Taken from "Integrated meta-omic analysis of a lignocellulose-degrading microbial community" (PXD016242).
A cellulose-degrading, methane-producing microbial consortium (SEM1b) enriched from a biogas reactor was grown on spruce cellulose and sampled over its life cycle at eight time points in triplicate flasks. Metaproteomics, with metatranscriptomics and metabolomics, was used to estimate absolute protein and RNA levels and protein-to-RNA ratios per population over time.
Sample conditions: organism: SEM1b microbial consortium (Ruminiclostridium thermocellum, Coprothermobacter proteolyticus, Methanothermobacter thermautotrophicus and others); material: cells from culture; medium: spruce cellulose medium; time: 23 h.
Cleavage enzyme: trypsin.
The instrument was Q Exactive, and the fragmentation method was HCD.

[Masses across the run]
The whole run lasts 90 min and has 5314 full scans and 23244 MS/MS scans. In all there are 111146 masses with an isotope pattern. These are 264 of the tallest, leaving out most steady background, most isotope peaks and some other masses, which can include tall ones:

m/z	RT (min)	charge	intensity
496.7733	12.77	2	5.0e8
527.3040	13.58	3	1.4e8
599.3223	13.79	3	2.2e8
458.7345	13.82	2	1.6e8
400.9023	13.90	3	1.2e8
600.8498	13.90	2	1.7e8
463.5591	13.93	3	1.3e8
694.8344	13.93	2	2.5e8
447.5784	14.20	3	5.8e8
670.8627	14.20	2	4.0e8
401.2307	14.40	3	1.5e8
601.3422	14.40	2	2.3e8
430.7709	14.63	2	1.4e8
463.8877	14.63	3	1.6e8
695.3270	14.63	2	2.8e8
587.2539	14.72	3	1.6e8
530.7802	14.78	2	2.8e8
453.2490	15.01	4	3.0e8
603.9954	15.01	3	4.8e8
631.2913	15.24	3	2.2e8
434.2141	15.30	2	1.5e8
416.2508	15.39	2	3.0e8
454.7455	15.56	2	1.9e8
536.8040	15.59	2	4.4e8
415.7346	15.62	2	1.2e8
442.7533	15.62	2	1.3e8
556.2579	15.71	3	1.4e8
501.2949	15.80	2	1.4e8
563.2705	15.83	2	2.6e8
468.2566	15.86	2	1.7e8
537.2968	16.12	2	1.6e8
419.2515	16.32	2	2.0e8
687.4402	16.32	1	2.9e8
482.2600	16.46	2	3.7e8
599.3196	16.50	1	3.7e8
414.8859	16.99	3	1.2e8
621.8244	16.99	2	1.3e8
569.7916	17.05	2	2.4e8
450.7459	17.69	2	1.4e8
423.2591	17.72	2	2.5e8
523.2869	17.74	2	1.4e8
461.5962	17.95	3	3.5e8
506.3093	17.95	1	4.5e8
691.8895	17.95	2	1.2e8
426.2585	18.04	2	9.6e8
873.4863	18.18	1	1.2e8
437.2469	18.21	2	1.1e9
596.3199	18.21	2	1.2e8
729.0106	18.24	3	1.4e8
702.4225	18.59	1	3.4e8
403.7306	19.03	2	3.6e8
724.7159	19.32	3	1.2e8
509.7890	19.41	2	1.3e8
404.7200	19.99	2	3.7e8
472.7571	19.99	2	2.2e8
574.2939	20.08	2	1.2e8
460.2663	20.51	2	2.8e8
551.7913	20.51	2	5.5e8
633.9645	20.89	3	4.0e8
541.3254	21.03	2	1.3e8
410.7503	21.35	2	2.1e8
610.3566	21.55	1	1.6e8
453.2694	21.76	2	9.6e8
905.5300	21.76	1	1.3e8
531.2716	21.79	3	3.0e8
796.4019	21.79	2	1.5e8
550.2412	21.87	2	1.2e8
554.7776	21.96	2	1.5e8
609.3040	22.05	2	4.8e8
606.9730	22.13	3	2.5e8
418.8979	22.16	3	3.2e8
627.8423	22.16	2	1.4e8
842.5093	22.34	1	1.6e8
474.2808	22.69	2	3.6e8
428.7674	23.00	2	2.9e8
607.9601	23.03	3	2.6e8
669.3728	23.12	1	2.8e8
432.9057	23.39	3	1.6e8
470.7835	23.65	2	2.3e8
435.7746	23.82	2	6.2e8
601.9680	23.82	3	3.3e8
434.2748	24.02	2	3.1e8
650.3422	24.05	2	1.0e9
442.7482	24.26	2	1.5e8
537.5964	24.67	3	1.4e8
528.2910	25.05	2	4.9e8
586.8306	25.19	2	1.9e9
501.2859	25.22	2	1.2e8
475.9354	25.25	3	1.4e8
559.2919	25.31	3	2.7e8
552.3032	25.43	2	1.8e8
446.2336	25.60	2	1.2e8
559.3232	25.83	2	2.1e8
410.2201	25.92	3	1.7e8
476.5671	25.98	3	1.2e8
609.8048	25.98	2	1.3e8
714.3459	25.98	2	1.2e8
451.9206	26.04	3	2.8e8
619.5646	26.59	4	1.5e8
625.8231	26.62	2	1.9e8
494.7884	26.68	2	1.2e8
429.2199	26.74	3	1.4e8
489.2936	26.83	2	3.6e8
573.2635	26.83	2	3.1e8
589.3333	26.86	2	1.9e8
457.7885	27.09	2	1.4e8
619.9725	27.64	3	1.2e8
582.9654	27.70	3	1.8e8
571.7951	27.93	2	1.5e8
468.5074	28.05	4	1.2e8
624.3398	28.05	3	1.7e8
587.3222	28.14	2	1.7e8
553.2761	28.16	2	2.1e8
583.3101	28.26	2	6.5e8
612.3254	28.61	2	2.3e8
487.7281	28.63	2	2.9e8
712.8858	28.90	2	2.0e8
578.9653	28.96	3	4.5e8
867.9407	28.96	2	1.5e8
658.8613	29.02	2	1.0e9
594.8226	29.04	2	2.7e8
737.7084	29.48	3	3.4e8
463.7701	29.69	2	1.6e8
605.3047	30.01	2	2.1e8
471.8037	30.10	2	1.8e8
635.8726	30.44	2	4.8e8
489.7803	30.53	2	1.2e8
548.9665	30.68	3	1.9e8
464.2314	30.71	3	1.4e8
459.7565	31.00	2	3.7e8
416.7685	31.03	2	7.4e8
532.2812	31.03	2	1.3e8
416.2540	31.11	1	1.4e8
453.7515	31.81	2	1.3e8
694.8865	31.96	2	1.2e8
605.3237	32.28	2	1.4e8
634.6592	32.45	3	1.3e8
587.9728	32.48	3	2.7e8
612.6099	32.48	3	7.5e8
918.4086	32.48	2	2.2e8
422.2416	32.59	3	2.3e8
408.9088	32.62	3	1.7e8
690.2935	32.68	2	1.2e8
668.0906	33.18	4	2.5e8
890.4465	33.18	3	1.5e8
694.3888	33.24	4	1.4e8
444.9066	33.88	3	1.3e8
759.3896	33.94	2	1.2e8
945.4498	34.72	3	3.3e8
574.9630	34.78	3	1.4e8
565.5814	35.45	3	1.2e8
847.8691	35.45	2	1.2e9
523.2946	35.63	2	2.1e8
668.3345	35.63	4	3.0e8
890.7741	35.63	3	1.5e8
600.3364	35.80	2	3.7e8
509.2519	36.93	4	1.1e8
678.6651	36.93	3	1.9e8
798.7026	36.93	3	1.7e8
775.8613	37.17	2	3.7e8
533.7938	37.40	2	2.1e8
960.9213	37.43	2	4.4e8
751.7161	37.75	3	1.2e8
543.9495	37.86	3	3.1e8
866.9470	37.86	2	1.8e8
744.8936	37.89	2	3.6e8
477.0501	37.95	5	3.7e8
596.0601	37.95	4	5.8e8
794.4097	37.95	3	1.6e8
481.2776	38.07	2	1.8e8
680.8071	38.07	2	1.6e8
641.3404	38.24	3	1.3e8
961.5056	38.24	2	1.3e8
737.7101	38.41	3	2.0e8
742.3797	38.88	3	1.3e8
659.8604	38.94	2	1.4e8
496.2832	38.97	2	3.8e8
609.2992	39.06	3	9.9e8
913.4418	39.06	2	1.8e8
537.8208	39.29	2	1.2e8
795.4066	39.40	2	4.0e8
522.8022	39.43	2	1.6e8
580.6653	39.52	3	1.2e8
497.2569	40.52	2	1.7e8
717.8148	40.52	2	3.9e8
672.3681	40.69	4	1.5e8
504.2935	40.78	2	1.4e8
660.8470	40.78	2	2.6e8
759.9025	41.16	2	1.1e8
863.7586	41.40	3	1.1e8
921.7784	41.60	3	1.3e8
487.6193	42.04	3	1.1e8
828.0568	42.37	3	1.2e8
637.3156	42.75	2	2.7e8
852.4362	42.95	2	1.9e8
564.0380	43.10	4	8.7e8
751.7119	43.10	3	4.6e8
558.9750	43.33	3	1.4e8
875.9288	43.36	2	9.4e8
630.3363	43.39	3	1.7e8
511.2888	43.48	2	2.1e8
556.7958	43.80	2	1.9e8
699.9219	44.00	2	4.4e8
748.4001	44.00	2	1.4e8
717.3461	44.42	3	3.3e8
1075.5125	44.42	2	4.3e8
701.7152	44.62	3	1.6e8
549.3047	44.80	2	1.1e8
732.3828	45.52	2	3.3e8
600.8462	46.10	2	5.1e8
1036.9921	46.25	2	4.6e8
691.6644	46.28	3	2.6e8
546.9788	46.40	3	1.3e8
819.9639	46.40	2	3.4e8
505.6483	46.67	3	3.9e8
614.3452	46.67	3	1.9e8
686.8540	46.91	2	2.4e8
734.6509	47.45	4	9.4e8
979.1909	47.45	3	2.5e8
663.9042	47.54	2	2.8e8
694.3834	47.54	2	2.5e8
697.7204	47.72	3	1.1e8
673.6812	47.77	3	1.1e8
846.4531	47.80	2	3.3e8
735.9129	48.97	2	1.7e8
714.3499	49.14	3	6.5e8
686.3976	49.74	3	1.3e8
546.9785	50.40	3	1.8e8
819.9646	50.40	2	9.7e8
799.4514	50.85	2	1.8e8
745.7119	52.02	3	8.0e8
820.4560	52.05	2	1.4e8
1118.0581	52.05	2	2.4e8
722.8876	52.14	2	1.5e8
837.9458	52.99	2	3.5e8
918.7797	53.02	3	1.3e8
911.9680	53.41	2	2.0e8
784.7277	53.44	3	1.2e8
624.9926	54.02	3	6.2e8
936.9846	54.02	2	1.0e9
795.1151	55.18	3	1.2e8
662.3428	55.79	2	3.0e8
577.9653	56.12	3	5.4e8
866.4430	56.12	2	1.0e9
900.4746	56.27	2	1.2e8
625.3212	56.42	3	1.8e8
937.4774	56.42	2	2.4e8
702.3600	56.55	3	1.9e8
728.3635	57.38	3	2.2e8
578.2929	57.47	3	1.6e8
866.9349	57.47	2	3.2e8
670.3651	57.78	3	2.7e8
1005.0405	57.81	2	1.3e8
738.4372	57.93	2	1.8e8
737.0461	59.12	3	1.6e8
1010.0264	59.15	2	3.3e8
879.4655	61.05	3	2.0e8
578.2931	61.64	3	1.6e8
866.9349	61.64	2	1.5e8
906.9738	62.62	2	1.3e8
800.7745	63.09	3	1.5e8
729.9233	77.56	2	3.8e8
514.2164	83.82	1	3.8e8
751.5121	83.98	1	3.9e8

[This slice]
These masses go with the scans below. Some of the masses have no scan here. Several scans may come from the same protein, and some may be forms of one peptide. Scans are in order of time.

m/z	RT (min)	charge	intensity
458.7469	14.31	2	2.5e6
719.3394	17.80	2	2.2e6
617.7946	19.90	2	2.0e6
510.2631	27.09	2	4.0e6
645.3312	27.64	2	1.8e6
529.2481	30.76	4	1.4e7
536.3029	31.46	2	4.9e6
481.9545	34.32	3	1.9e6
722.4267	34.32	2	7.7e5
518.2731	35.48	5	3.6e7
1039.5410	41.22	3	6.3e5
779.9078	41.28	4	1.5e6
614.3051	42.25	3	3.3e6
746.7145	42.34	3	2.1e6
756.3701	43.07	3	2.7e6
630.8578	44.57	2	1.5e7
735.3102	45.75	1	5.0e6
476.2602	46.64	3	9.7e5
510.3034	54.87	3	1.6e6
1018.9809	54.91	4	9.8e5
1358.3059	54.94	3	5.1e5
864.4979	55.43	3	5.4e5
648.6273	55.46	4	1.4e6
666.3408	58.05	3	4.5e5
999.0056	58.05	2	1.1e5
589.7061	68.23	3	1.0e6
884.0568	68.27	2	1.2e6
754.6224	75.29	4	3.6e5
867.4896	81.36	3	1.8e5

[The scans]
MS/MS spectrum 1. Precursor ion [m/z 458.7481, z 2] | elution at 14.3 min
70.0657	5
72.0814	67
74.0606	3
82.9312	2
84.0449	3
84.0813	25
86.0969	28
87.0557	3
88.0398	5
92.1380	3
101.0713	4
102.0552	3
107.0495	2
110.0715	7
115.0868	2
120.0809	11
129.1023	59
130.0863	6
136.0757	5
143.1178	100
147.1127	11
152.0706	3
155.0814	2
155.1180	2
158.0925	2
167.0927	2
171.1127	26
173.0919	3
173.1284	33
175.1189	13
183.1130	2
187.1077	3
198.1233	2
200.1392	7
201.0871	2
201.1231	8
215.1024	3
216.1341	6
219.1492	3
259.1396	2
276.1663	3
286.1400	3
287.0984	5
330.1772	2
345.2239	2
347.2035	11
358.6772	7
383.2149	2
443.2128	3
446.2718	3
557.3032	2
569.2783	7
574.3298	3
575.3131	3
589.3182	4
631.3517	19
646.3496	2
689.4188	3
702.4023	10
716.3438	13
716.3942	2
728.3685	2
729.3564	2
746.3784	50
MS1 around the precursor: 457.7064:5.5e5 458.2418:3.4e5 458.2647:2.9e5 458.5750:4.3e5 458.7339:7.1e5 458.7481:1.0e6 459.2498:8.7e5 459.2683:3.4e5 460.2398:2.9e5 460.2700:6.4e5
Annotation: y1 at 175.12, y2 at 276.17, y3 at 347.20, y5 at 574.33, y6 at 631.35, y7 at 746.38, b2 at 171.11, b3 at 286.14, y1-NH3 at 158.09, y2-NH3 at 259.14, y3-NH3 at 330.18, y5-NH3 at 557.30, y7-H2O at 728.37, y7-NH3 at 729.36, a2 at 143.12, internal AT-H2O at 155.08, internal AT at 173.09, internal VD-CO at 187.11, internal VD at 215.10, internal DGN at 287.10, V immonium at 72.08, T immonium at 74.06, L/I immonium at 86.10, N immonium at 87.06, D immonium at 88.04
Interpretation: AVDGNIATR
Probability correct: 99%
Source protein: Coagulation factor 5/8 type domain protein (Cthe_0821, A3DDM7, Acetivibrio thermocellus)

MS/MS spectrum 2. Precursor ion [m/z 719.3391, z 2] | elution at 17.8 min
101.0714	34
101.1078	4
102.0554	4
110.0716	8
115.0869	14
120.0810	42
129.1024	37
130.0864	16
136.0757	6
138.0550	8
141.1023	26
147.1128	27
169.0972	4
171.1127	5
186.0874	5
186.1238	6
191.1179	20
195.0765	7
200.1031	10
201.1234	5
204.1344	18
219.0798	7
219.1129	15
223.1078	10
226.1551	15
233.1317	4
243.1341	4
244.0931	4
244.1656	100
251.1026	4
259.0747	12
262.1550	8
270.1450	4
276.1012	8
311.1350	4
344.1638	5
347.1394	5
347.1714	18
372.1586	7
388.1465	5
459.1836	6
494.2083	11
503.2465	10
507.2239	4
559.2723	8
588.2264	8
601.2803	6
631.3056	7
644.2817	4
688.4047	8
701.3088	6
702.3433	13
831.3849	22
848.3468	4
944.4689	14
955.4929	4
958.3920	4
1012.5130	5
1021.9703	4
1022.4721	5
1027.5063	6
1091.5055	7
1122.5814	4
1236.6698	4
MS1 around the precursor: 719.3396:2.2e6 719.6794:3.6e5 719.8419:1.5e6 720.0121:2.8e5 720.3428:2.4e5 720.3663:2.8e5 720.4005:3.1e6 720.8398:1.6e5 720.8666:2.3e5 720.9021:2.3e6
Annotation: y1 at 147.11, y2 at 244.17, y5 at 503.25, y6 at 631.31, y7 at 702.34, y8 at 831.38, y9 at 944.47, y10 at 1091.51, b2 at 219.11, b3 at 347.17, b4 at 494.21, y1-H2O at 129.10, y1-NH3 at 130.09, y2-H2O at 226.16, y10-CH4SO at 1027.51, y11-H2O++ at 601.28, a2 at 191.12, internal AQ at 200.10, internal IE at 243.13, internal QM(ox) at 276.10, internal AQM(ox) at 347.14, internal QSGD at 388.15, Q immonium at 101.07, K immonium at 101.11, E immonium at 102.06, F immonium at 120.08
Interpretation: FAQM(ox)IEAQSGDPK
Probability correct: 99%
Source protein: thymidine phosphorylase (pdp, B5Y8P2, Coprothermobacter proteolyticus)

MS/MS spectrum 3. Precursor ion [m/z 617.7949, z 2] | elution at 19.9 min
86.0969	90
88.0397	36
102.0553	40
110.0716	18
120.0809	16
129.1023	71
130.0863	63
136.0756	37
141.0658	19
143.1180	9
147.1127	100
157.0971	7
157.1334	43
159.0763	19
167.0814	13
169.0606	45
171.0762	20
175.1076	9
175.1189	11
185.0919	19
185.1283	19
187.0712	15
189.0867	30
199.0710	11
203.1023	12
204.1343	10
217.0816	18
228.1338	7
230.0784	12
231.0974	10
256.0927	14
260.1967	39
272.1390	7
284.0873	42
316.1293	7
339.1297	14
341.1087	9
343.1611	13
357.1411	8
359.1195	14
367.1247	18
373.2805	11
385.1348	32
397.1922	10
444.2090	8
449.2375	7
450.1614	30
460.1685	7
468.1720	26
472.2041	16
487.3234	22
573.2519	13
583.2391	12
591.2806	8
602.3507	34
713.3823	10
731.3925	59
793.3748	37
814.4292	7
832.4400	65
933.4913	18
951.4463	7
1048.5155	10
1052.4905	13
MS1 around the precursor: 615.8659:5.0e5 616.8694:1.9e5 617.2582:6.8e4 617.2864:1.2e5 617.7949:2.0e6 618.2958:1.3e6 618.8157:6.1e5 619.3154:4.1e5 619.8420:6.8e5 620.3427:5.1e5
Annotation: y1 at 147.11, y2 at 260.20, y3 at 373.28, y4 at 487.32, y5 at 602.35, y6 at 731.39, y7 at 832.44, y8 at 933.49, y9 at 1048.52, b2 at 187.07, y1-H2O at 129.10, y1-NH3 at 130.09, y6-H2O at 713.38, y7-H2O at 814.43, b2-H2O at 169.06, b3-H2O at 284.09, b4-H2O at 385.13, a1 at 102.06, a2 at 159.08, internal TT-CO at 175.11, internal TT-H2O at 185.09, internal DT-CO at 189.09, internal DT-H2O at 199.07, internal TT at 203.10, internal DT at 217.08, internal NL at 228.13, internal DN at 230.08, internal TE at 231.10, internal EDN-H2O at 341.11, internal DNL at 343.16, internal EDN at 359.12, internal TEDN at 460.17, internal EDNL at 472.20, L/I immonium at 86.10, D immonium at 88.04
Interpretation: EGDTTEDNLIK
Probability correct: 99%
Source protein: Sugar ABC transporter substrate-binding protein (Cst_c08340, L7VQI8, Thermoclostridium stercorarium)

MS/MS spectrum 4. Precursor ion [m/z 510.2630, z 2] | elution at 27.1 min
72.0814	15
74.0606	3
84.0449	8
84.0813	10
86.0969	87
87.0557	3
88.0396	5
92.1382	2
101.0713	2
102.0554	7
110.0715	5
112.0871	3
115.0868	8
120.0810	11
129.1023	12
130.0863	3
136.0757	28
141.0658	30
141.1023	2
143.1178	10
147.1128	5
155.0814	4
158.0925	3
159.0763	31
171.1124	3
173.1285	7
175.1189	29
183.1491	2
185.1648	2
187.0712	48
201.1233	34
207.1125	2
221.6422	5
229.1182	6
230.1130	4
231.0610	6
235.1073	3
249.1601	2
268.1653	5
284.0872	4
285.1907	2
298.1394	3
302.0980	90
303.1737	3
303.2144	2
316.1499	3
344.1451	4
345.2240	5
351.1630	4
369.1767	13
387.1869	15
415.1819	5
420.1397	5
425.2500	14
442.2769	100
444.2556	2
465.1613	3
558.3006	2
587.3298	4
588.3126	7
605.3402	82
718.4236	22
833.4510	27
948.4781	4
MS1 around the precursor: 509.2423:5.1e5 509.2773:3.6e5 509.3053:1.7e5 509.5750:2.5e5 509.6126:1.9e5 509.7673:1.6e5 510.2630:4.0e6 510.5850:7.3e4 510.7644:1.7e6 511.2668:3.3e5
Annotation: y1 at 175.12, y3 at 345.22, y4 at 442.28, y4++ at 221.64, y5 at 605.34, y5++ at 303.17, y6 at 718.42, y7 at 833.45, y8 at 948.48, b2 at 187.07, b3 at 302.10, b4 at 415.18, y1-NH3 at 158.09, y4-NH3 at 425.25, y5-NH3 at 588.31, b3-H2O at 284.09, a2 at 159.08, a4 at 387.19, internal GL-CO at 143.12, internal PG at 155.08, internal GL at 171.11, internal DI-CO at 201.12, internal DI at 229.12, internal DD at 231.06, internal PGL at 268.17, internal DDI at 344.15, L/I immonium at 86.10, D immonium at 88.04, R-NH3 immonium at 112.09, Y immonium at 136.08
Interpretation: ADDIYPGLR
Probability correct: 99%
Source protein: Coagulation factor 5/8 type domain protein (Cthe_0821, A3DDM7, Acetivibrio thermocellus)

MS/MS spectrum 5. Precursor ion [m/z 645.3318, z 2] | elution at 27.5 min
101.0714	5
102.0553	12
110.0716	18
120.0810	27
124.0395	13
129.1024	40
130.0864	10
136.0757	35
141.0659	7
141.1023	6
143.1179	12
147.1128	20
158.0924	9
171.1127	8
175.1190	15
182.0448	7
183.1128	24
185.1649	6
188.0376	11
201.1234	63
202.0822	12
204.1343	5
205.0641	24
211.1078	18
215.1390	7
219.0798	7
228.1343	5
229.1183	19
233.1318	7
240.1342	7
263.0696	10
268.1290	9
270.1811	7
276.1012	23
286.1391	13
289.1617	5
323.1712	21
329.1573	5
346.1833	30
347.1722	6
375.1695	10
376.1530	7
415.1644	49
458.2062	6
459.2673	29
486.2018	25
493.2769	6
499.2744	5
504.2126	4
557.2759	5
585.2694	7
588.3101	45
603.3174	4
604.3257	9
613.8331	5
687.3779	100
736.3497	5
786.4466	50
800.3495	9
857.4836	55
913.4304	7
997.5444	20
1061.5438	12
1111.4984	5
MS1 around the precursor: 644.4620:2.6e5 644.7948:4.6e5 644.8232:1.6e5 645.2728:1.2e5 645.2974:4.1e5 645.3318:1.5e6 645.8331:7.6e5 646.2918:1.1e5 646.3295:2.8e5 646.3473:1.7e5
Annotation: y1 at 175.12, y3 at 289.16, y4 at 346.18, y5 at 459.27, y6 at 588.31, y7 at 687.38, y8 at 786.45, y9 at 857.48, y11 at 1061.54, b2 at 229.12, b3 at 286.14, b5 at 504.21, y1-NH3 at 158.09, y4-NH3 at 329.16, y11-CH4SO at 997.54, b2-H2O at 211.11, b3-H2O at 268.13, b4-H2O at 415.16, b5-H2O at 486.20, b6-H2O at 585.27, a1 at 102.06, a2 at 201.12, internal AV-CO at 143.12, internal AV at 171.11, internal GM(ox) at 205.06, internal M(ox)A at 219.08, internal LGG at 228.13, internal AVV at 270.18, internal GM(ox)A at 276.10, internal VGM(ox)A at 375.17
Interpretation: EVGM(ox)AVVELGGGR
Probability correct: 99%
Source protein: thymidine phosphorylase (pdp, B5Y8P2, Coprothermobacter proteolyticus)

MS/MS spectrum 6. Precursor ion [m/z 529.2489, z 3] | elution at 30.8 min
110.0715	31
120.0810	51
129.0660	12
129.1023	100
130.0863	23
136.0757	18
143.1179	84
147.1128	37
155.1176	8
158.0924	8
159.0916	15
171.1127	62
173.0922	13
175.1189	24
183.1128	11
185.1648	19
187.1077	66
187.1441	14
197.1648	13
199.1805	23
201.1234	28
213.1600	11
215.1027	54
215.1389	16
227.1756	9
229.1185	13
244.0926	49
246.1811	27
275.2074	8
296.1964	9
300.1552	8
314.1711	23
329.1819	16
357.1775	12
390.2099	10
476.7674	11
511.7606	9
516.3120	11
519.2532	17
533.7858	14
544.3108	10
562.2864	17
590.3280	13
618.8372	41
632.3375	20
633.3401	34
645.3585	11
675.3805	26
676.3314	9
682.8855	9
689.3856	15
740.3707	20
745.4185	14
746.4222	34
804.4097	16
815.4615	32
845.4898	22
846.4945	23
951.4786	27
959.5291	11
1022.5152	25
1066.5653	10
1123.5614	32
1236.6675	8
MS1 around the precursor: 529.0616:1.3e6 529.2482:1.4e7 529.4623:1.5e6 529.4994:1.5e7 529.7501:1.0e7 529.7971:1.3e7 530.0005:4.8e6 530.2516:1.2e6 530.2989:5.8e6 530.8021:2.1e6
Annotation: none
Interpretation: no peptide assigned

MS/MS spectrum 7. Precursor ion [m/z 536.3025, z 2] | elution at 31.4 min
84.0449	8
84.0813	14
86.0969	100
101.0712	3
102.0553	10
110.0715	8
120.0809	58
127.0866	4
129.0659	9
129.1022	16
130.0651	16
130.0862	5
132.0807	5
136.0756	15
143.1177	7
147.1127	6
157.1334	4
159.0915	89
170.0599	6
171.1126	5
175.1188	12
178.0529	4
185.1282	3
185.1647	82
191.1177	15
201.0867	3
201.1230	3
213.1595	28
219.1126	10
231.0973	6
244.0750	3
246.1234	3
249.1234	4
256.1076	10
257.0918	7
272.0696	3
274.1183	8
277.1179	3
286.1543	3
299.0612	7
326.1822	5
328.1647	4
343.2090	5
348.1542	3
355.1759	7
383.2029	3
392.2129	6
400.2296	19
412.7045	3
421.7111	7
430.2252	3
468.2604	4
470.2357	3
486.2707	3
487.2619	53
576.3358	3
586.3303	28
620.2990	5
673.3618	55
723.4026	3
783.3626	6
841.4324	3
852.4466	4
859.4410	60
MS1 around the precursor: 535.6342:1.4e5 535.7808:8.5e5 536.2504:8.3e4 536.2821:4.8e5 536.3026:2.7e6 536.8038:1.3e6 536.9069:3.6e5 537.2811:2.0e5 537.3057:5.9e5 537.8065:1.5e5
Annotation: y1 at 175.12, y3 at 343.21, y4 at 400.23, y5 at 487.26, y6 at 586.33, y7 at 673.36, y8 at 859.44, y8++ at 430.23, b2 at 213.16, b4 at 486.27, y3-NH3 at 326.18, y4-NH3 at 383.20, y5-NH3 at 470.24, y8-H2O at 841.43, y8-NH3++ at 421.71, b4-H2O at 468.26, a2 at 185.16, internal WS-CO at 246.12, internal WS-H2O at 256.11, internal WS at 274.12, internal VW at 286.15, L/I immonium at 86.10, W immonium at 159.09
Interpretation: LVWSVSGPAR
Probability correct: 99%
Source protein: Coagulation factor 5/8 type domain protein (Cthe_0821, A3DDM7, Acetivibrio thermocellus)

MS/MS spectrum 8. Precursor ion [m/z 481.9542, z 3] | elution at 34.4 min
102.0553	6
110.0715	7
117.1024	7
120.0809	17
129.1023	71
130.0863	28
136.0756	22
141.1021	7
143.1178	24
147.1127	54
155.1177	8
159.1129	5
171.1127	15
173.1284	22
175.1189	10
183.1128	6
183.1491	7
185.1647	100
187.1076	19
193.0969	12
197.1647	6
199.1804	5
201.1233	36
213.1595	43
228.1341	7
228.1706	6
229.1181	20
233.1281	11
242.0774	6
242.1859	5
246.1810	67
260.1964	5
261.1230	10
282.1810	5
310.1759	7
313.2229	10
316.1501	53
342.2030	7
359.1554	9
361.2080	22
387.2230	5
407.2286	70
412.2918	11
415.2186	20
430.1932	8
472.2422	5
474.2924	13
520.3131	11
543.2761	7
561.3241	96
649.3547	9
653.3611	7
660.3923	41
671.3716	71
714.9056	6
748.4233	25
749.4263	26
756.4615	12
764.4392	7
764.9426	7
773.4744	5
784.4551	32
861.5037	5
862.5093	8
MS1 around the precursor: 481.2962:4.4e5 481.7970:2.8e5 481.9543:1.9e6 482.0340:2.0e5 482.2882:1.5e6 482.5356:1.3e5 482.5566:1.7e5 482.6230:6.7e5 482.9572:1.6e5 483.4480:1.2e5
Annotation: y1 at 147.11, y2 at 246.18, y3 at 361.21, y4 at 474.29, y5 at 561.32, y6 at 660.39, y7 at 773.47, b2 at 242.19, b3 at 313.22, b4 at 412.29, b7 at 671.37, b8 at 784.46, y1-H2O at 129.10, y1-NH3 at 130.09, y2-H2O at 228.17, b7-H2O at 653.36, a8 at 756.46, internal AVG at 228.13, internal SDL at 316.15, internal VGSD at 359.16, internal SDLV at 415.22
Interpretation: KIAVGSDLVSLDVK
Probability correct: 99%
Source protein: thymidine phosphorylase (pdp, B5Y8P2, Coprothermobacter proteolyticus)
Likely also present: VLVEIPYK/2 at m/z 480.79, with b2 at 213.16, y2 at 310.18, y3 at 407.23, y4 at 520.31, y5 at 649.35, y6 at 748.42, y7 at 861.50

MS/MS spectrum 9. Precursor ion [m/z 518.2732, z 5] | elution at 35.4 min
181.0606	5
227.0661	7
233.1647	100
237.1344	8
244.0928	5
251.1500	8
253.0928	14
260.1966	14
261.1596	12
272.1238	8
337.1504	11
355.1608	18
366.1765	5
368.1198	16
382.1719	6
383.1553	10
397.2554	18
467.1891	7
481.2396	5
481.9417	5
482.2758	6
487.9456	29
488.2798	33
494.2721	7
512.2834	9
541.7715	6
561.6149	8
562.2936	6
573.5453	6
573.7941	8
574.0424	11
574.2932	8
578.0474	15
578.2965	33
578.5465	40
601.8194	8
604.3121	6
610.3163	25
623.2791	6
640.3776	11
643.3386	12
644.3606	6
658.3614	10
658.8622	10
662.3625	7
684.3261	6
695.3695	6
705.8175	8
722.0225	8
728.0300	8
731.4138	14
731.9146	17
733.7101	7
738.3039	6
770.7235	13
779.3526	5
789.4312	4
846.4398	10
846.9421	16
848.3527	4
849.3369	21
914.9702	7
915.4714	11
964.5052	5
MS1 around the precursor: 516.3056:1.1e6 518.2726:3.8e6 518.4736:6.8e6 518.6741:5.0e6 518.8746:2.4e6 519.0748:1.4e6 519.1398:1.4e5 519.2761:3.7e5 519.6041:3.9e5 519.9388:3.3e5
Annotation: none
Interpretation: none found

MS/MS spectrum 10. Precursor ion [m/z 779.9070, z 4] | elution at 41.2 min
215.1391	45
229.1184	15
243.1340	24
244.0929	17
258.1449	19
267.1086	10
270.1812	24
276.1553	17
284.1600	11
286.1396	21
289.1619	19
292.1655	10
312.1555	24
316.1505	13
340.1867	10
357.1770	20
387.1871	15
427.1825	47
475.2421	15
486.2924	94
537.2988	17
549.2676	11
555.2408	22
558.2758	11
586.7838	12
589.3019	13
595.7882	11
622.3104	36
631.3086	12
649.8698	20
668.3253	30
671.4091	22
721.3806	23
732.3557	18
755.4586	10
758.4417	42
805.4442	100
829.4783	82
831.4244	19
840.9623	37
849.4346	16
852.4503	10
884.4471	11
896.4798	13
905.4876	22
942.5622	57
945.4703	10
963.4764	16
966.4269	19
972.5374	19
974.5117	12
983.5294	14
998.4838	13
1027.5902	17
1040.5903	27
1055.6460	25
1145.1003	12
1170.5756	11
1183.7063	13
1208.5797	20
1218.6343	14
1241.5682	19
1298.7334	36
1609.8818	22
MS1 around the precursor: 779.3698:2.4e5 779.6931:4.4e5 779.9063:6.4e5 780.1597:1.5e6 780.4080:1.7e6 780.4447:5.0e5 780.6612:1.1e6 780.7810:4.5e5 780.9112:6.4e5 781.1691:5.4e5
Annotation: y2 at 276.16, y4 at 486.29, y6 at 671.41, y7 at 758.44, y8 at 829.48, y9 at 942.56, y10 at 1055.65, y11 at 1183.71, y12 at 1298.73, y12++ at 649.87, y15 at 1609.88, y15++ at 805.44, y15+++ at 537.30, y16++ at 840.96, y17++ at 905.49, y19++ at 983.53, b2 at 243.13, b7 at 849.43, b8 at 963.48, b11 at 1208.58, y2-H2O at 258.14, y17-H2O++ at 896.48, b5-H2O at 631.31, b6-H2O at 732.36, b7-H2O at 831.42, b8-H2O at 945.47, b11-H2O++ at 595.79, a2 at 215.14, internal VE at 229.12, internal DQ at 244.09, internal GVE at 286.14, internal YK at 292.17, internal PDV at 312.16, internal DTV at 316.15, internal PLE at 340.19, internal DQL at 357.18, internal TGVE at 387.19, internal PDVD at 427.18, internal PDVDQ at 555.24, internal PDVDQL at 668.33
Interpretation: ELYKDTVNSTGVEAPDVDQLIASGKPLEK
Probability correct: 99%
Source protein: thymidine phosphorylase (pdp, B5Y8P2, Coprothermobacter proteolyticus)

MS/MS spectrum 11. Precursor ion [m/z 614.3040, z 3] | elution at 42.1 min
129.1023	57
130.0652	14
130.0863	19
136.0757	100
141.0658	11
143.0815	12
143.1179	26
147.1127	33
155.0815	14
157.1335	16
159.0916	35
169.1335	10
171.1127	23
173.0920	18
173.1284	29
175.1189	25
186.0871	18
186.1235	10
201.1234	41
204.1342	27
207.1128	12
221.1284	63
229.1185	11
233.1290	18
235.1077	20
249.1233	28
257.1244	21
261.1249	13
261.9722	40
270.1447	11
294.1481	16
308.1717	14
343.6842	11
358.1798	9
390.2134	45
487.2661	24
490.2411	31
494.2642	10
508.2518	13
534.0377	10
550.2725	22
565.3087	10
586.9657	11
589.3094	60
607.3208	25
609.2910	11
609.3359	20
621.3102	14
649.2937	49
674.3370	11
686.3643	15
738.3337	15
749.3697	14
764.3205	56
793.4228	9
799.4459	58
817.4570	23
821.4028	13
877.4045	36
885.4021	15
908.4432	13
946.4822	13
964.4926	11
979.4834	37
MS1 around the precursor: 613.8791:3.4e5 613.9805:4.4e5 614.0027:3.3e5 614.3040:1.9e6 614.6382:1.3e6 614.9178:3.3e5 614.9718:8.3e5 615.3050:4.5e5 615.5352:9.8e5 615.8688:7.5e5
Annotation: y1 at 147.11, y2 at 204.13, y3 at 390.21, y6 at 649.29, y7 at 764.32, y8 at 877.40, b5 at 508.25, b6 at 607.32, b8 at 817.46, b9 at 964.49, y1-H2O at 129.10, y1-NH3 at 130.09, y2-H2O at 186.12, b5-H2O at 490.24, b6-H2O at 589.31, b7-H2O at 686.36, b7-H2O++ at 343.68, b8-H2O at 799.45, b9-H2O at 946.48, a2 at 173.09, internal GIH at 308.17, internal PLM(ox) at 358.18, W immonium at 159.09
Interpretation: EAGIHVPLM(ox)IDGSDWGK
Probability correct: 99%
Source protein: Coagulation factor 5/8 type domain protein (Cthe_0821, A3DDM7, Acetivibrio thermocellus)

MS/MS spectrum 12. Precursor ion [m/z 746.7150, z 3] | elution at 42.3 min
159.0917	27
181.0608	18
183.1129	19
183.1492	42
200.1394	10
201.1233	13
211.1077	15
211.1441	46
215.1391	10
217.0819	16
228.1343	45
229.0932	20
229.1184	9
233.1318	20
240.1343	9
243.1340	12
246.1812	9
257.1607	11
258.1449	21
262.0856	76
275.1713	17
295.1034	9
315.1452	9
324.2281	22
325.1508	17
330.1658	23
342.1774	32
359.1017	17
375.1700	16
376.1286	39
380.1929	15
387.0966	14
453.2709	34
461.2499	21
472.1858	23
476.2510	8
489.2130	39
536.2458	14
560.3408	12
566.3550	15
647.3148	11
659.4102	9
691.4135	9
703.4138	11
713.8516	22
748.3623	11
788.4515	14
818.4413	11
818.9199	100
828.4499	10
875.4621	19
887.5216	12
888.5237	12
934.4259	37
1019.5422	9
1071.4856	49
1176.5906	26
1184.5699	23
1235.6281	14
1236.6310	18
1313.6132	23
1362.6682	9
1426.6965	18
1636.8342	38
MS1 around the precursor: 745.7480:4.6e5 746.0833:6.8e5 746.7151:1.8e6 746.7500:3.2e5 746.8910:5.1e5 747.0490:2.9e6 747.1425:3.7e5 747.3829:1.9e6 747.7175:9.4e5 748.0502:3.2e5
Annotation: y2 at 275.17, y3 at 461.25, y5 at 647.31, y6 at 748.36, y8 at 934.43, y9 at 1071.49, y9++ at 536.25, y10 at 1184.57, y11 at 1313.61, y12 at 1426.70, y12++ at 713.85, y14 at 1636.83, y14++ at 818.92, y15++ at 875.46, b2 at 228.13, b3 at 342.18, b4 at 489.21, y2-H2O at 257.16, y2-NH3 at 258.14, b2-NH3 at 211.11, b3-NH3 at 325.15, b4-NH3 at 472.19, a2 at 200.14, internal IP-CO at 183.15, internal IP at 211.14, internal IE-CO at 215.14, internal NN at 229.09, internal IE at 243.13, internal NM(ox) at 262.09, internal WQ at 315.15, internal IPI at 324.23, internal NM(ox)I at 375.17, internal NNM(ox) at 376.13, internal ELH at 380.19, internal PIIE at 453.27, internal PIIEL at 566.36, internal PIIELH at 703.41, W immonium at 159.09
Interpretation: INNM(ox)IPIIELHDATGEWQK
Probability correct: 99%
Source protein: Coagulation factor 5/8 type domain protein (Cthe_0821, A3DDM7, Acetivibrio thermocellus)

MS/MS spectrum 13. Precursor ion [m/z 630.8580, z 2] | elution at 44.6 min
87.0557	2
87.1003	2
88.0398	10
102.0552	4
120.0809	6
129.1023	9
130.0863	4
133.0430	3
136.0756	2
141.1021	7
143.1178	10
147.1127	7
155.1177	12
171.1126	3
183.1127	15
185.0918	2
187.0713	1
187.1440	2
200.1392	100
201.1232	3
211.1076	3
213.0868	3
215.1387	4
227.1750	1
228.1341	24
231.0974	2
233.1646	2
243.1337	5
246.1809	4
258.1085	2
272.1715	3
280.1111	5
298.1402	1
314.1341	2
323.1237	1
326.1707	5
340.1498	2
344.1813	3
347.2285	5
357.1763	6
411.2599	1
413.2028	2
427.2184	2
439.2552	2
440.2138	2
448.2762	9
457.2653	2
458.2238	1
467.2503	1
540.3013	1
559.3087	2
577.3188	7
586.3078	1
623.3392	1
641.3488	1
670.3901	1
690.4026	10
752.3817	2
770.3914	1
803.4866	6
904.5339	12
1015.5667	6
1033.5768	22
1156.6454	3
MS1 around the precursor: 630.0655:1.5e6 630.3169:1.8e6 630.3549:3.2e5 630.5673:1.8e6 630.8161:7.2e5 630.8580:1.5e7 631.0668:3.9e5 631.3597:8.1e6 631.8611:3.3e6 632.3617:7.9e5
Annotation: y6 at 690.40, y7 at 803.49, y8 at 904.53, y9 at 1033.58, b2 at 228.13, b3 at 357.18, b4 at 458.22, b6 at 670.39, y9-H2O at 1015.57, b2-NH3 at 211.11, b3-NH3 at 340.15, b4-H2O at 440.21, a1 at 87.06, a2 at 200.14, internal TL-CO at 187.14, internal ET-H2O at 213.09, internal TL at 215.14, internal ET at 231.10, E immonium at 102.06, Y immonium at 136.08
Interpretation: NLETLVGYPVR
Probability correct: 50%
Alternatives: another sequence or form, probability 50%
Source protein: Polysaccharide deacetylase (Cst_c08410, L7VIF6, Thermoclostridium stercorarium), if the peptide is right

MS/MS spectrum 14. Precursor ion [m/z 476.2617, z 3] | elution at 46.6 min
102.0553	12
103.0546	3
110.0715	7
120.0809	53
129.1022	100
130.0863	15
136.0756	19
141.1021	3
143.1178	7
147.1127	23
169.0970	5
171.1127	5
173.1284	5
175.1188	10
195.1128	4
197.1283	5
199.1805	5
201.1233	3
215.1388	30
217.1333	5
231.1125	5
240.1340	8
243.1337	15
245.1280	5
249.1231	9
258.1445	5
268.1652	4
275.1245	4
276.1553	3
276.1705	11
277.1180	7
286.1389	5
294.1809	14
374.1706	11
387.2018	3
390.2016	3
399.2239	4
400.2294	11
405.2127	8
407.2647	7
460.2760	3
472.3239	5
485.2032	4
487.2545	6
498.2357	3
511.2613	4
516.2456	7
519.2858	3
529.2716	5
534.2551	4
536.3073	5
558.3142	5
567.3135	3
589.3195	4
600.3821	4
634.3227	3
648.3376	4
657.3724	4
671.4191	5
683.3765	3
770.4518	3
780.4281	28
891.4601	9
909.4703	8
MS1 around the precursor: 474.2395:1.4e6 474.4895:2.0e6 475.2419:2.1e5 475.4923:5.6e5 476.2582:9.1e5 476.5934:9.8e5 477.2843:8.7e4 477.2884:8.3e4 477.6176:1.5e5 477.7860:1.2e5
Annotation: y1 at 147.11, y2 at 294.18, y3 at 407.26, y4 at 536.31, y5 at 683.38, y6 at 780.43, y7 at 909.47, y8++ at 519.29, b2 at 243.13, b3 at 390.20, b7 at 891.46, y1-H2O at 129.10, y1-NH3 at 130.09, y2-H2O at 276.17, y10-H2O++ at 648.34, a2 at 215.14, internal EPF at 374.17, internal EFK-H2O at 387.20, internal EFK at 405.21, internal PFEL at 487.25, internal EFKE at 534.26, internal PFELF at 634.32, E immonium at 102.06, F immonium at 120.08
Interpretation: IEFKEPFELFK
Probability correct: 99%
Source protein: Anthranilate synthase component 1 (trpE, O27692, Methanothermobacter thermautotrophicus)

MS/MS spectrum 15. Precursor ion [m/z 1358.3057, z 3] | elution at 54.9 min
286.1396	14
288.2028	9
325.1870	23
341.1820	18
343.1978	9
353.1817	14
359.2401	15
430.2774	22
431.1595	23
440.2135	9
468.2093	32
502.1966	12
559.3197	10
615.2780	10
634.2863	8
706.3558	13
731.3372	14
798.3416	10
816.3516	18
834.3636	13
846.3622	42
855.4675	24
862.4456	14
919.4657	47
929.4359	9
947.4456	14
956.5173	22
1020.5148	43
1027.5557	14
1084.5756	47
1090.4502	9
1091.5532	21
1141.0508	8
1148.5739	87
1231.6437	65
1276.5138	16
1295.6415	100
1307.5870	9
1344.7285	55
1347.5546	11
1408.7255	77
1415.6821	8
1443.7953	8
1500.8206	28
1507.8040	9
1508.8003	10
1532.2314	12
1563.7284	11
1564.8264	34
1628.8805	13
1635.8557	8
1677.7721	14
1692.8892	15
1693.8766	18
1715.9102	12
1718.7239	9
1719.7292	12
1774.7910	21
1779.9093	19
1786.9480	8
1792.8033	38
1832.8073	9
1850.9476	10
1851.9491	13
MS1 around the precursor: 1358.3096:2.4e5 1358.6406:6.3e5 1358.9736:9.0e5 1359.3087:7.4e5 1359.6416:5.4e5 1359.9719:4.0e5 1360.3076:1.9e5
Annotation: y2 at 288.20, y3 at 359.24, y4 at 430.28, y5 at 559.32, y6 at 706.36, y8 at 862.45, y9 at 919.47, y10 at 1020.51, y11 at 1091.55, y12 at 1148.57, y13 at 1295.64, y14 at 1408.73, y15 at 1507.80, y16 at 1564.83, y17 at 1635.86, y18 at 1692.89, y19 at 1779.91, y20 at 1850.95, y9-CH4SO at 855.47, y10-CH4SO at 956.52, y11-CH4SO at 1027.56, y12-CH4SO at 1084.58, y13-CH4SO at 1231.64, y14-CH4SO at 1344.73, y15-CH4SO at 1443.80, y16-CH4SO at 1500.82, y18-CH4SO at 1628.88, y19-CH4SO at 1715.91, y20-CH4SO at 1786.95, b4-H2O at 353.18, b5-H2O at 468.21, b6-H2O at 615.28, internal GID at 286.14, internal NLP at 325.19, internal NLPD at 440.21, y15 isotope at 1508.80, y20 isotope at 1851.95
Interpretation: EAGIDFVNLPDEEFDDPMGEASGAGVIFGATGGVM(ox)EAALR selected as M+2
Probability correct: 80%
Alternatives: EAGIDFVN(deam)LPDEEFDDPMGEASGAGVIFGATGGVM(ox)EAALR selected as M+1, probability 10%
The extra dalton could be deamidation or an isotope peak.
Source protein: Fe only hydrogenase 1 (Cst_c09440, L7VMG5, Thermoclostridium stercorarium)

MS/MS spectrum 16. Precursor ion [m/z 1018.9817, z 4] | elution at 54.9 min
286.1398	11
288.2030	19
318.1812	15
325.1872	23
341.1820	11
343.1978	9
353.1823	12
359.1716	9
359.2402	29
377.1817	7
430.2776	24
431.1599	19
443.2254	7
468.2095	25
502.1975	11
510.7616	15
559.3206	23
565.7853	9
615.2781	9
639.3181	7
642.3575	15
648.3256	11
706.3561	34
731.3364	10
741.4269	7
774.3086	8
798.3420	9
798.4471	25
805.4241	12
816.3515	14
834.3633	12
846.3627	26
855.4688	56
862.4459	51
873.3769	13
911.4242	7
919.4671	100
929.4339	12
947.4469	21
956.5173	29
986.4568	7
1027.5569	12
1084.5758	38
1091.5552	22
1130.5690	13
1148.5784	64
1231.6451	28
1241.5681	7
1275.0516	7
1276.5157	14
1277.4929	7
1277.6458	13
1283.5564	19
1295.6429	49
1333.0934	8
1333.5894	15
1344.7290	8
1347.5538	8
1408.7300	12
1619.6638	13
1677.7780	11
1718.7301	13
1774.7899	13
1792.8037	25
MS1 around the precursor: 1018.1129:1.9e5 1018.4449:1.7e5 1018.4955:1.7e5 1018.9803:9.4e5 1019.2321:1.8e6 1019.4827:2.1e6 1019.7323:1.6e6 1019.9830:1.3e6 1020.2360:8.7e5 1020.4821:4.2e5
Annotation: y2 at 288.20, y3 at 359.24, y4 at 430.28, y5 at 559.32, y6 at 706.36, y7 at 805.42, y8 at 862.45, y9 at 919.47, y10++ at 510.76, y11 at 1091.56, y12 at 1148.58, y13 at 1295.64, y13++ at 648.33, y14 at 1408.73, y6-CH4SO at 642.36, y7-CH4SO at 741.43, y8-CH4SO at 798.45, y9-CH4SO at 855.47, y10-CH4SO at 956.52, y11-CH4SO at 1027.56, y12-CH4SO at 1084.58, y12-H2O at 1130.57, y12-H2O++ at 565.79, y13-CH4SO at 1231.65, y13-H2O++ at 639.32, y14-CH4SO at 1344.73, b4-H2O at 353.18, b5-H2O at 468.21, b6-H2O at 615.28, internal GID at 286.14, internal IFG at 318.18, internal NLP at 325.19, internal FGAT at 377.18
Interpretation: EAGIDFVNLPDEEFDDPMGEASGAGVIFGATGGVM(ox)EAALR selected as M+2
Probability correct: 80%
Alternatives: EAGIDFVN(deam)LPDEEFDDPMGEASGAGVIFGATGGVM(ox)EAALR selected as M+1, probability 5%
The extra dalton could be deamidation or an isotope peak.
Source protein: Fe only hydrogenase 1 (Cst_c09440, L7VMG5, Thermoclostridium stercorarium)

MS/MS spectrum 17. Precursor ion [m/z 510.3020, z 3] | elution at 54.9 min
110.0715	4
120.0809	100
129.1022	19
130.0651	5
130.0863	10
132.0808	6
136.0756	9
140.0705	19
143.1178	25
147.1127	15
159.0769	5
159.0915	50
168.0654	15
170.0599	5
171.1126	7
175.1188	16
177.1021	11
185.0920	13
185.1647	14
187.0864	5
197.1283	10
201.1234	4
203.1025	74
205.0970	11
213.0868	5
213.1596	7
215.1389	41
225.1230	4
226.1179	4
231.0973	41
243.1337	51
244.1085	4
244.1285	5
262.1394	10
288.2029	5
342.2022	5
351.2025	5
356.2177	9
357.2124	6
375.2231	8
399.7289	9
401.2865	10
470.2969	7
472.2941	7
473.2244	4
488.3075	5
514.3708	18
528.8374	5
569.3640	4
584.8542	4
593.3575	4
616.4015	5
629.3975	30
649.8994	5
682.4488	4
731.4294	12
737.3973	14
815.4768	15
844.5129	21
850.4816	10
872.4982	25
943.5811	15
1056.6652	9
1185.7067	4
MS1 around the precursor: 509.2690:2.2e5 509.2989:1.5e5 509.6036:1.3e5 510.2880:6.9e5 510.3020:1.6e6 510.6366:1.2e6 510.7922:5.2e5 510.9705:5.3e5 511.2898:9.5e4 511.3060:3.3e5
Annotation: none
Interpretation: none found

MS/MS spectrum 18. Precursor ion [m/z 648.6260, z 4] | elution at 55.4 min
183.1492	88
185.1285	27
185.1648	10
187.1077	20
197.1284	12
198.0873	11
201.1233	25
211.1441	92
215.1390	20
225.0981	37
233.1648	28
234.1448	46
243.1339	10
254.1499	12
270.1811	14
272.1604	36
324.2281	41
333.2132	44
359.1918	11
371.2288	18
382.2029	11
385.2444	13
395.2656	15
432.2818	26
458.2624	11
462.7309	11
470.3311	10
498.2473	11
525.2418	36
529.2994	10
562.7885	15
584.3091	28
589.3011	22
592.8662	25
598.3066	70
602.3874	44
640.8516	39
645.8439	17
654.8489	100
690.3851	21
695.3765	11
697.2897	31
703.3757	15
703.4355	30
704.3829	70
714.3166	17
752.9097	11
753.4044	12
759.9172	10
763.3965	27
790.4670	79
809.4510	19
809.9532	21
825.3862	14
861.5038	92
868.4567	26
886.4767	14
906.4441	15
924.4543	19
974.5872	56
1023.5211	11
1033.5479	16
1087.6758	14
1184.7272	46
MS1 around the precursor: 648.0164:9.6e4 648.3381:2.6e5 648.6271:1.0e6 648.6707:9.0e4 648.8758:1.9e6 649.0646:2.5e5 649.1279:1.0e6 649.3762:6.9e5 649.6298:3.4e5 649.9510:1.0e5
Annotation: y2 at 234.14, y3 at 333.21, y4 at 432.28, y6 at 602.39, y7 at 703.44, y8 at 790.47, y9 at 861.50, y10 at 974.59, y11 at 1087.68, y12 at 1184.73, y12++ at 592.87, b2 at 225.10, b6 at 525.24, b8 at 697.29, b9 at 825.39, b10 at 924.45, b10++ at 462.73, b12++ at 562.79, b13++ at 598.31, b14++ at 654.85, b15++ at 704.38, b16++ at 752.91, b17++ at 809.45, b10-H2O at 906.44, b13-H2O++ at 589.30, b14-H2O++ at 645.84, b15-H2O++ at 695.38, internal PL-CO at 183.15, internal LA at 185.13, internal VS at 187.11, internal VP at 197.13, internal SL at 201.12, internal PL at 211.14, internal SLA-H2O at 254.15, internal GLV at 270.18, internal SLA at 272.16, internal PLL at 324.23, internal STGL at 359.19, internal VSLA at 371.23, internal SLAI at 385.24, internal PLLA at 395.27, b17++ isotope at 809.95
Interpretation: HSSGGVGDKVSLAIVPLLASTGLVVSK
Probability correct: 99%
Source protein: thymidine phosphorylase (pdp, B5Y8P2, Coprothermobacter proteolyticus)

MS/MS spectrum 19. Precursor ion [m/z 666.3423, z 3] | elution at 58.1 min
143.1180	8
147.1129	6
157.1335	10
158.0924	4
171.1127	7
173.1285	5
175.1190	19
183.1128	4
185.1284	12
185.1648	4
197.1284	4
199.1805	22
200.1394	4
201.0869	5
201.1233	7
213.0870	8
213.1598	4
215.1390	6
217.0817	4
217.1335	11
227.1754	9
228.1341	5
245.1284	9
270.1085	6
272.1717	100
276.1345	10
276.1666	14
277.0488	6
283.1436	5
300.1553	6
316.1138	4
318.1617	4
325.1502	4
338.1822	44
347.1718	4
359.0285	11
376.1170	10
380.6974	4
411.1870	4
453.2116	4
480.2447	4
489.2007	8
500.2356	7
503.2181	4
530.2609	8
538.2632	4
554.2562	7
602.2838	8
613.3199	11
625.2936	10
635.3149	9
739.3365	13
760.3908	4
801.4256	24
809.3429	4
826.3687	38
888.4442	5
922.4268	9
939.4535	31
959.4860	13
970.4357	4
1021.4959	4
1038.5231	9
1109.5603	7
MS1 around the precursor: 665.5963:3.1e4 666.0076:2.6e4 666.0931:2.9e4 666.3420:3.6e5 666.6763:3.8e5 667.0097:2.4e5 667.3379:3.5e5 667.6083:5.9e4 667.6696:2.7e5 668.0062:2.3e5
Annotation: y1 at 175.12, y2 at 338.18, y3 at 453.21, y4 at 554.26, y5 at 625.29, y6 at 739.34, y7 at 826.37, y8 at 939.45, y9 at 1038.52, y10 at 1109.56, b2 at 185.13, b5 at 500.24, b6 at 613.32, b7 at 760.39, b8 at 888.44, b9 at 959.49, y1-NH3 at 158.09, y7-NH3 at 809.34, y8-NH3 at 922.43, y9-NH3 at 1021.50, a2 at 157.13, internal AV-CO at 143.12, internal AV at 171.11, internal LS-CO at 173.13, internal LS-H2O at 183.11, internal VL-CO at 185.16, internal AE at 201.09, internal LS at 201.12, internal VL at 213.16, internal TD at 217.08, internal FQ at 276.13, internal GEI at 300.16, internal EGE at 316.11, internal FQA at 347.17
Interpretation: IAEGEIFQAVLSNATDYR
Probability correct: 99%
Source protein: Anthranilate synthase component 1 (trpE, O27692, Methanothermobacter thermautotrophicus)

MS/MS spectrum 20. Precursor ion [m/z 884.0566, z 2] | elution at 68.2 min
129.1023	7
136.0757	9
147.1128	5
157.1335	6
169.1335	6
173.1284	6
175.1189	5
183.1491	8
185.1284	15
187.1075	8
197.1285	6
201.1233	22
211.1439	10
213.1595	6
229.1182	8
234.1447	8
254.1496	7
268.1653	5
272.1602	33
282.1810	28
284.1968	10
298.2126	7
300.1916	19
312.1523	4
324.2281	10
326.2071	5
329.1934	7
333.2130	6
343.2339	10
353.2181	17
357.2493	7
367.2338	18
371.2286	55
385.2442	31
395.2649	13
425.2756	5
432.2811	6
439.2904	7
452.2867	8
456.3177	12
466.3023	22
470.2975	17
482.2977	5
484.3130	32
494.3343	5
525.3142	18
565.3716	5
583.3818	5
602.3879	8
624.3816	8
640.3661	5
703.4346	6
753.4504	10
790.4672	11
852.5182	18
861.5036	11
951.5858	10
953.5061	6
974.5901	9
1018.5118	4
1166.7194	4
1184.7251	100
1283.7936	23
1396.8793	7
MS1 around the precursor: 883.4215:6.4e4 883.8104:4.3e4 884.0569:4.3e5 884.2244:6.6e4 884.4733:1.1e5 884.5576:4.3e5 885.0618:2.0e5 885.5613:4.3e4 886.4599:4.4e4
Relative to scan 18, this peptide measures about 824.38 Da lighter. The peaks in common include scan 18's y3, y4, y6, y7, y8, y9, y10 and y12.
Annotation: y1 at 147.11, y2 at 234.14, y3 at 333.21, y4 at 432.28, y6 at 602.39, y7 at 703.43, y8 at 790.47, y9 at 861.50, y10 at 974.59, y12 at 1184.73, y13 at 1283.79, y14 at 1396.88, b2 at 187.11, b3 at 300.19, b4 at 371.23, b5 at 484.31, b6 at 583.38, y1-H2O at 129.10, y12-H2O at 1166.72, b3-H2O at 282.18, b4-H2O at 353.22, b5-H2O at 466.30, b6-H2O at 565.37, a4 at 343.23, a5 at 456.32, internal LA-CO at 157.13, internal VP-CO at 169.13, internal SL-CO at 173.13, internal PL-CO at 183.15, internal LA at 185.13, internal VP at 197.13, internal SL at 201.12, internal PL at 211.14, internal IV at 213.16, internal SLA-H2O at 254.15, internal SLA at 272.16, internal AIV at 284.20, internal LAI at 298.21, internal PLL at 324.23, internal SLAI at 385.24, internal PLLA at 395.26, internal PLLAS at 482.30
Interpretation: VSLAIVPLLASTGLVVSK
Probability correct: 99%
Source protein: thymidine phosphorylase (pdp, B5Y8P2, Coprothermobacter proteolyticus)

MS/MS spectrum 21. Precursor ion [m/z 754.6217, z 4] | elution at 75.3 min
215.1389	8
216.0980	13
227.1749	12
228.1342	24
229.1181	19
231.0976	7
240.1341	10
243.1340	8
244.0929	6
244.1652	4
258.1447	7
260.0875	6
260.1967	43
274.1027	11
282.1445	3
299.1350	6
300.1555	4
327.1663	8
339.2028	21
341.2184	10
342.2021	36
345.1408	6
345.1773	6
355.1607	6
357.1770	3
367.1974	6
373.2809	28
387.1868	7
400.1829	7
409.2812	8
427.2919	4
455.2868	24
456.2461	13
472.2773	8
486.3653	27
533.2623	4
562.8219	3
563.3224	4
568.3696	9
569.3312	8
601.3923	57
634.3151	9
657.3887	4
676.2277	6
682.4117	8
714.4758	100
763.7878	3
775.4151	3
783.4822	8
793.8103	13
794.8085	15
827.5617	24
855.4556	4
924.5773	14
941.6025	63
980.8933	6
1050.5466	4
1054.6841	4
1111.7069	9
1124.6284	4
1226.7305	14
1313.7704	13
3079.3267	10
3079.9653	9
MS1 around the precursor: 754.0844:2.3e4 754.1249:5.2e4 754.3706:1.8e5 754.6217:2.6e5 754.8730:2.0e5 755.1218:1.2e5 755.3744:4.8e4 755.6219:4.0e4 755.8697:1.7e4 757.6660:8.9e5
Annotation: none
Interpretation: none found

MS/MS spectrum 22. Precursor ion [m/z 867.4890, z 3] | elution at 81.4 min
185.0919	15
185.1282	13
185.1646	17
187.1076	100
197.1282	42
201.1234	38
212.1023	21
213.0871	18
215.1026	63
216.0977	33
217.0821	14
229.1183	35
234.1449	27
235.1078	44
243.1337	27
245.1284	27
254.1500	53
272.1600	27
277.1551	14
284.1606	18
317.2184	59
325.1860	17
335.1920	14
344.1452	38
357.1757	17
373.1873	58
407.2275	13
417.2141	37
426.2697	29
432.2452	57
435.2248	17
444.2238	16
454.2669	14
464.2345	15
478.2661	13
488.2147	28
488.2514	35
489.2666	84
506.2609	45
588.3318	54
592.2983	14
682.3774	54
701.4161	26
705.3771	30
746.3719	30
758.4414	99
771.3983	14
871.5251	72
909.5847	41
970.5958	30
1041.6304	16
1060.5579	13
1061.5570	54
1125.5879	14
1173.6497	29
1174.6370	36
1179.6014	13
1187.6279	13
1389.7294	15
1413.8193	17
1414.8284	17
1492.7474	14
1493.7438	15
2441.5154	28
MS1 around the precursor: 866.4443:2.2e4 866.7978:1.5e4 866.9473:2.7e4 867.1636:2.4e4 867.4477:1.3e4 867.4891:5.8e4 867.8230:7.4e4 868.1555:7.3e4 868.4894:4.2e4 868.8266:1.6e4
Annotation: y3 at 317.22, y4 at 432.25, y5 at 489.27, y6 at 588.33, y7 at 701.42, y8 at 758.44, y9 at 871.53, y10 at 970.60, y11 at 1041.63, y14 at 1413.82, b3 at 272.16, b4 at 435.22, b5 at 506.26, b12 at 1187.63, b3-H2O at 254.15, b4-H2O at 417.21, b5-H2O at 488.25, b8-H2O at 771.40, a4 at 407.23, a5 at 478.27, internal PVS at 284.16, internal PFQ at 373.19, internal PFQA at 444.22, internal PVSGI at 454.27, internal DPFQ at 488.21, y14 isotope at 1414.83
Interpretation: ASLYAPVSGIIDPFQAVIGLVGN(deam)GLK
Probability correct: 98%
Source protein: Glycerol-3-phosphate dehydrogenase (COPRO5265_0270, B5Y791, Coprothermobacter proteolyticus)

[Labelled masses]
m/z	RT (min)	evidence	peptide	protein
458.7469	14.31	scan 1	AVDGNIATR	Coagulation factor 5/8 type domain protein (A3DDM7)
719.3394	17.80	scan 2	FAQM(ox)IEAQSGDPK	pdp
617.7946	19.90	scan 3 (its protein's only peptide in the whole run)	EGDTTEDNLIK	Sugar ABC transporter substrate-binding protein (L7VQI8) (rests on one peptide)
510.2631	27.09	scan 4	ADDIYPGLR	Coagulation factor 5/8 type domain protein (A3DDM7)
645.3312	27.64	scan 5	EVGM(ox)AVVELGGGR	pdp
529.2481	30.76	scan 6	unassigned	-
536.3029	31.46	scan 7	LVWSVSGPAR	Coagulation factor 5/8 type domain protein (A3DDM7)
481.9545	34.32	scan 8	KIAVGSDLVSLDVK	pdp
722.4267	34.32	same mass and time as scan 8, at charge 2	KIAVGSDLVSLDVK	pdp
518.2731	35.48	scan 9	unassigned	-
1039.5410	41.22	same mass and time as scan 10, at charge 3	ELYKDTVNSTGVEAPDVDQLIASGKPLEK	pdp
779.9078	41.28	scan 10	ELYKDTVNSTGVEAPDVDQLIASGKPLEK	pdp
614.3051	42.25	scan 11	EAGIHVPLM(ox)IDGSDWGK	Coagulation factor 5/8 type domain protein (A3DDM7)
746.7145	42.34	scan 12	INNM(ox)IPIIELHDATGEWQK	Coagulation factor 5/8 type domain protein (A3DDM7)
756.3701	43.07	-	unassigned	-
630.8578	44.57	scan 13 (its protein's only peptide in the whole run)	NLETLVGYPVR (only a guess)	Polysaccharide deacetylase (L7VIF6), if the peptide is right (rests on one peptide)
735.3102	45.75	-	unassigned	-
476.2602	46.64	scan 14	IEFKEPFELFK	trpE
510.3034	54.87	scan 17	unassigned	-
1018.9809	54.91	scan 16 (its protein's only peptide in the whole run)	EAGIDFVNLPDEEFDDPMGEASGAGVIFGATGGVM(ox)EAALR selected as M+2 (uncertain)	Fe only hydrogenase 1 (L7VMG5) (rests on one peptide)
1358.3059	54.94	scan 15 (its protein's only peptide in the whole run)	EAGIDFVNLPDEEFDDPMGEASGAGVIFGATGGVM(ox)EAALR selected as M+2 (uncertain)	Fe only hydrogenase 1 (L7VMG5) (rests on one peptide)
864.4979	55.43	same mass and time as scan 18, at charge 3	HSSGGVGDKVSLAIVPLLASTGLVVSK	pdp
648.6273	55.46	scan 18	HSSGGVGDKVSLAIVPLLASTGLVVSK	pdp
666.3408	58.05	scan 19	IAEGEIFQAVLSNATDYR	trpE
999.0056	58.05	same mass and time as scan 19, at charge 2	IAEGEIFQAVLSNATDYR	trpE
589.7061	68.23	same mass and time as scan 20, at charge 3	VSLAIVPLLASTGLVVSK	pdp
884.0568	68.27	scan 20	VSLAIVPLLASTGLVVSK	pdp
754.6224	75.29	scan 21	unassigned	-
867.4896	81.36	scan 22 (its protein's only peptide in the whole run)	ASLYAPVSGIIDPFQAVIGLVGN(deam)GLK	Glycerol-3-phosphate dehydrogenase (B5Y791) (rests on one peptide)

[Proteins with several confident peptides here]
- Scans 1, 4, 7, 11 and 12: 5 peptides of Coagulation factor 5/8 type domain protein (Cthe_0821, A3DDM7, Acetivibrio thermocellus). These scans cover residues 26-34, 81-90, 101-119, 173-189 and 367-375 of its 558 residues.
- Scans 2, 5, 8, 10, 18 and 20: 6 peptides of thymidine phosphorylase (pdp, B5Y8P2, Coprothermobacter proteolyticus). These scans cover residues 82-108, 188-201, 274-315 and 347-359 of its 429 residues.
- Scans 14 and 19: 2 peptides of Anthranilate synthase component 1 (trpE, O27692, Methanothermobacter thermautotrophicus). These scans cover residues 17-27 and 200-217 of its 464 residues.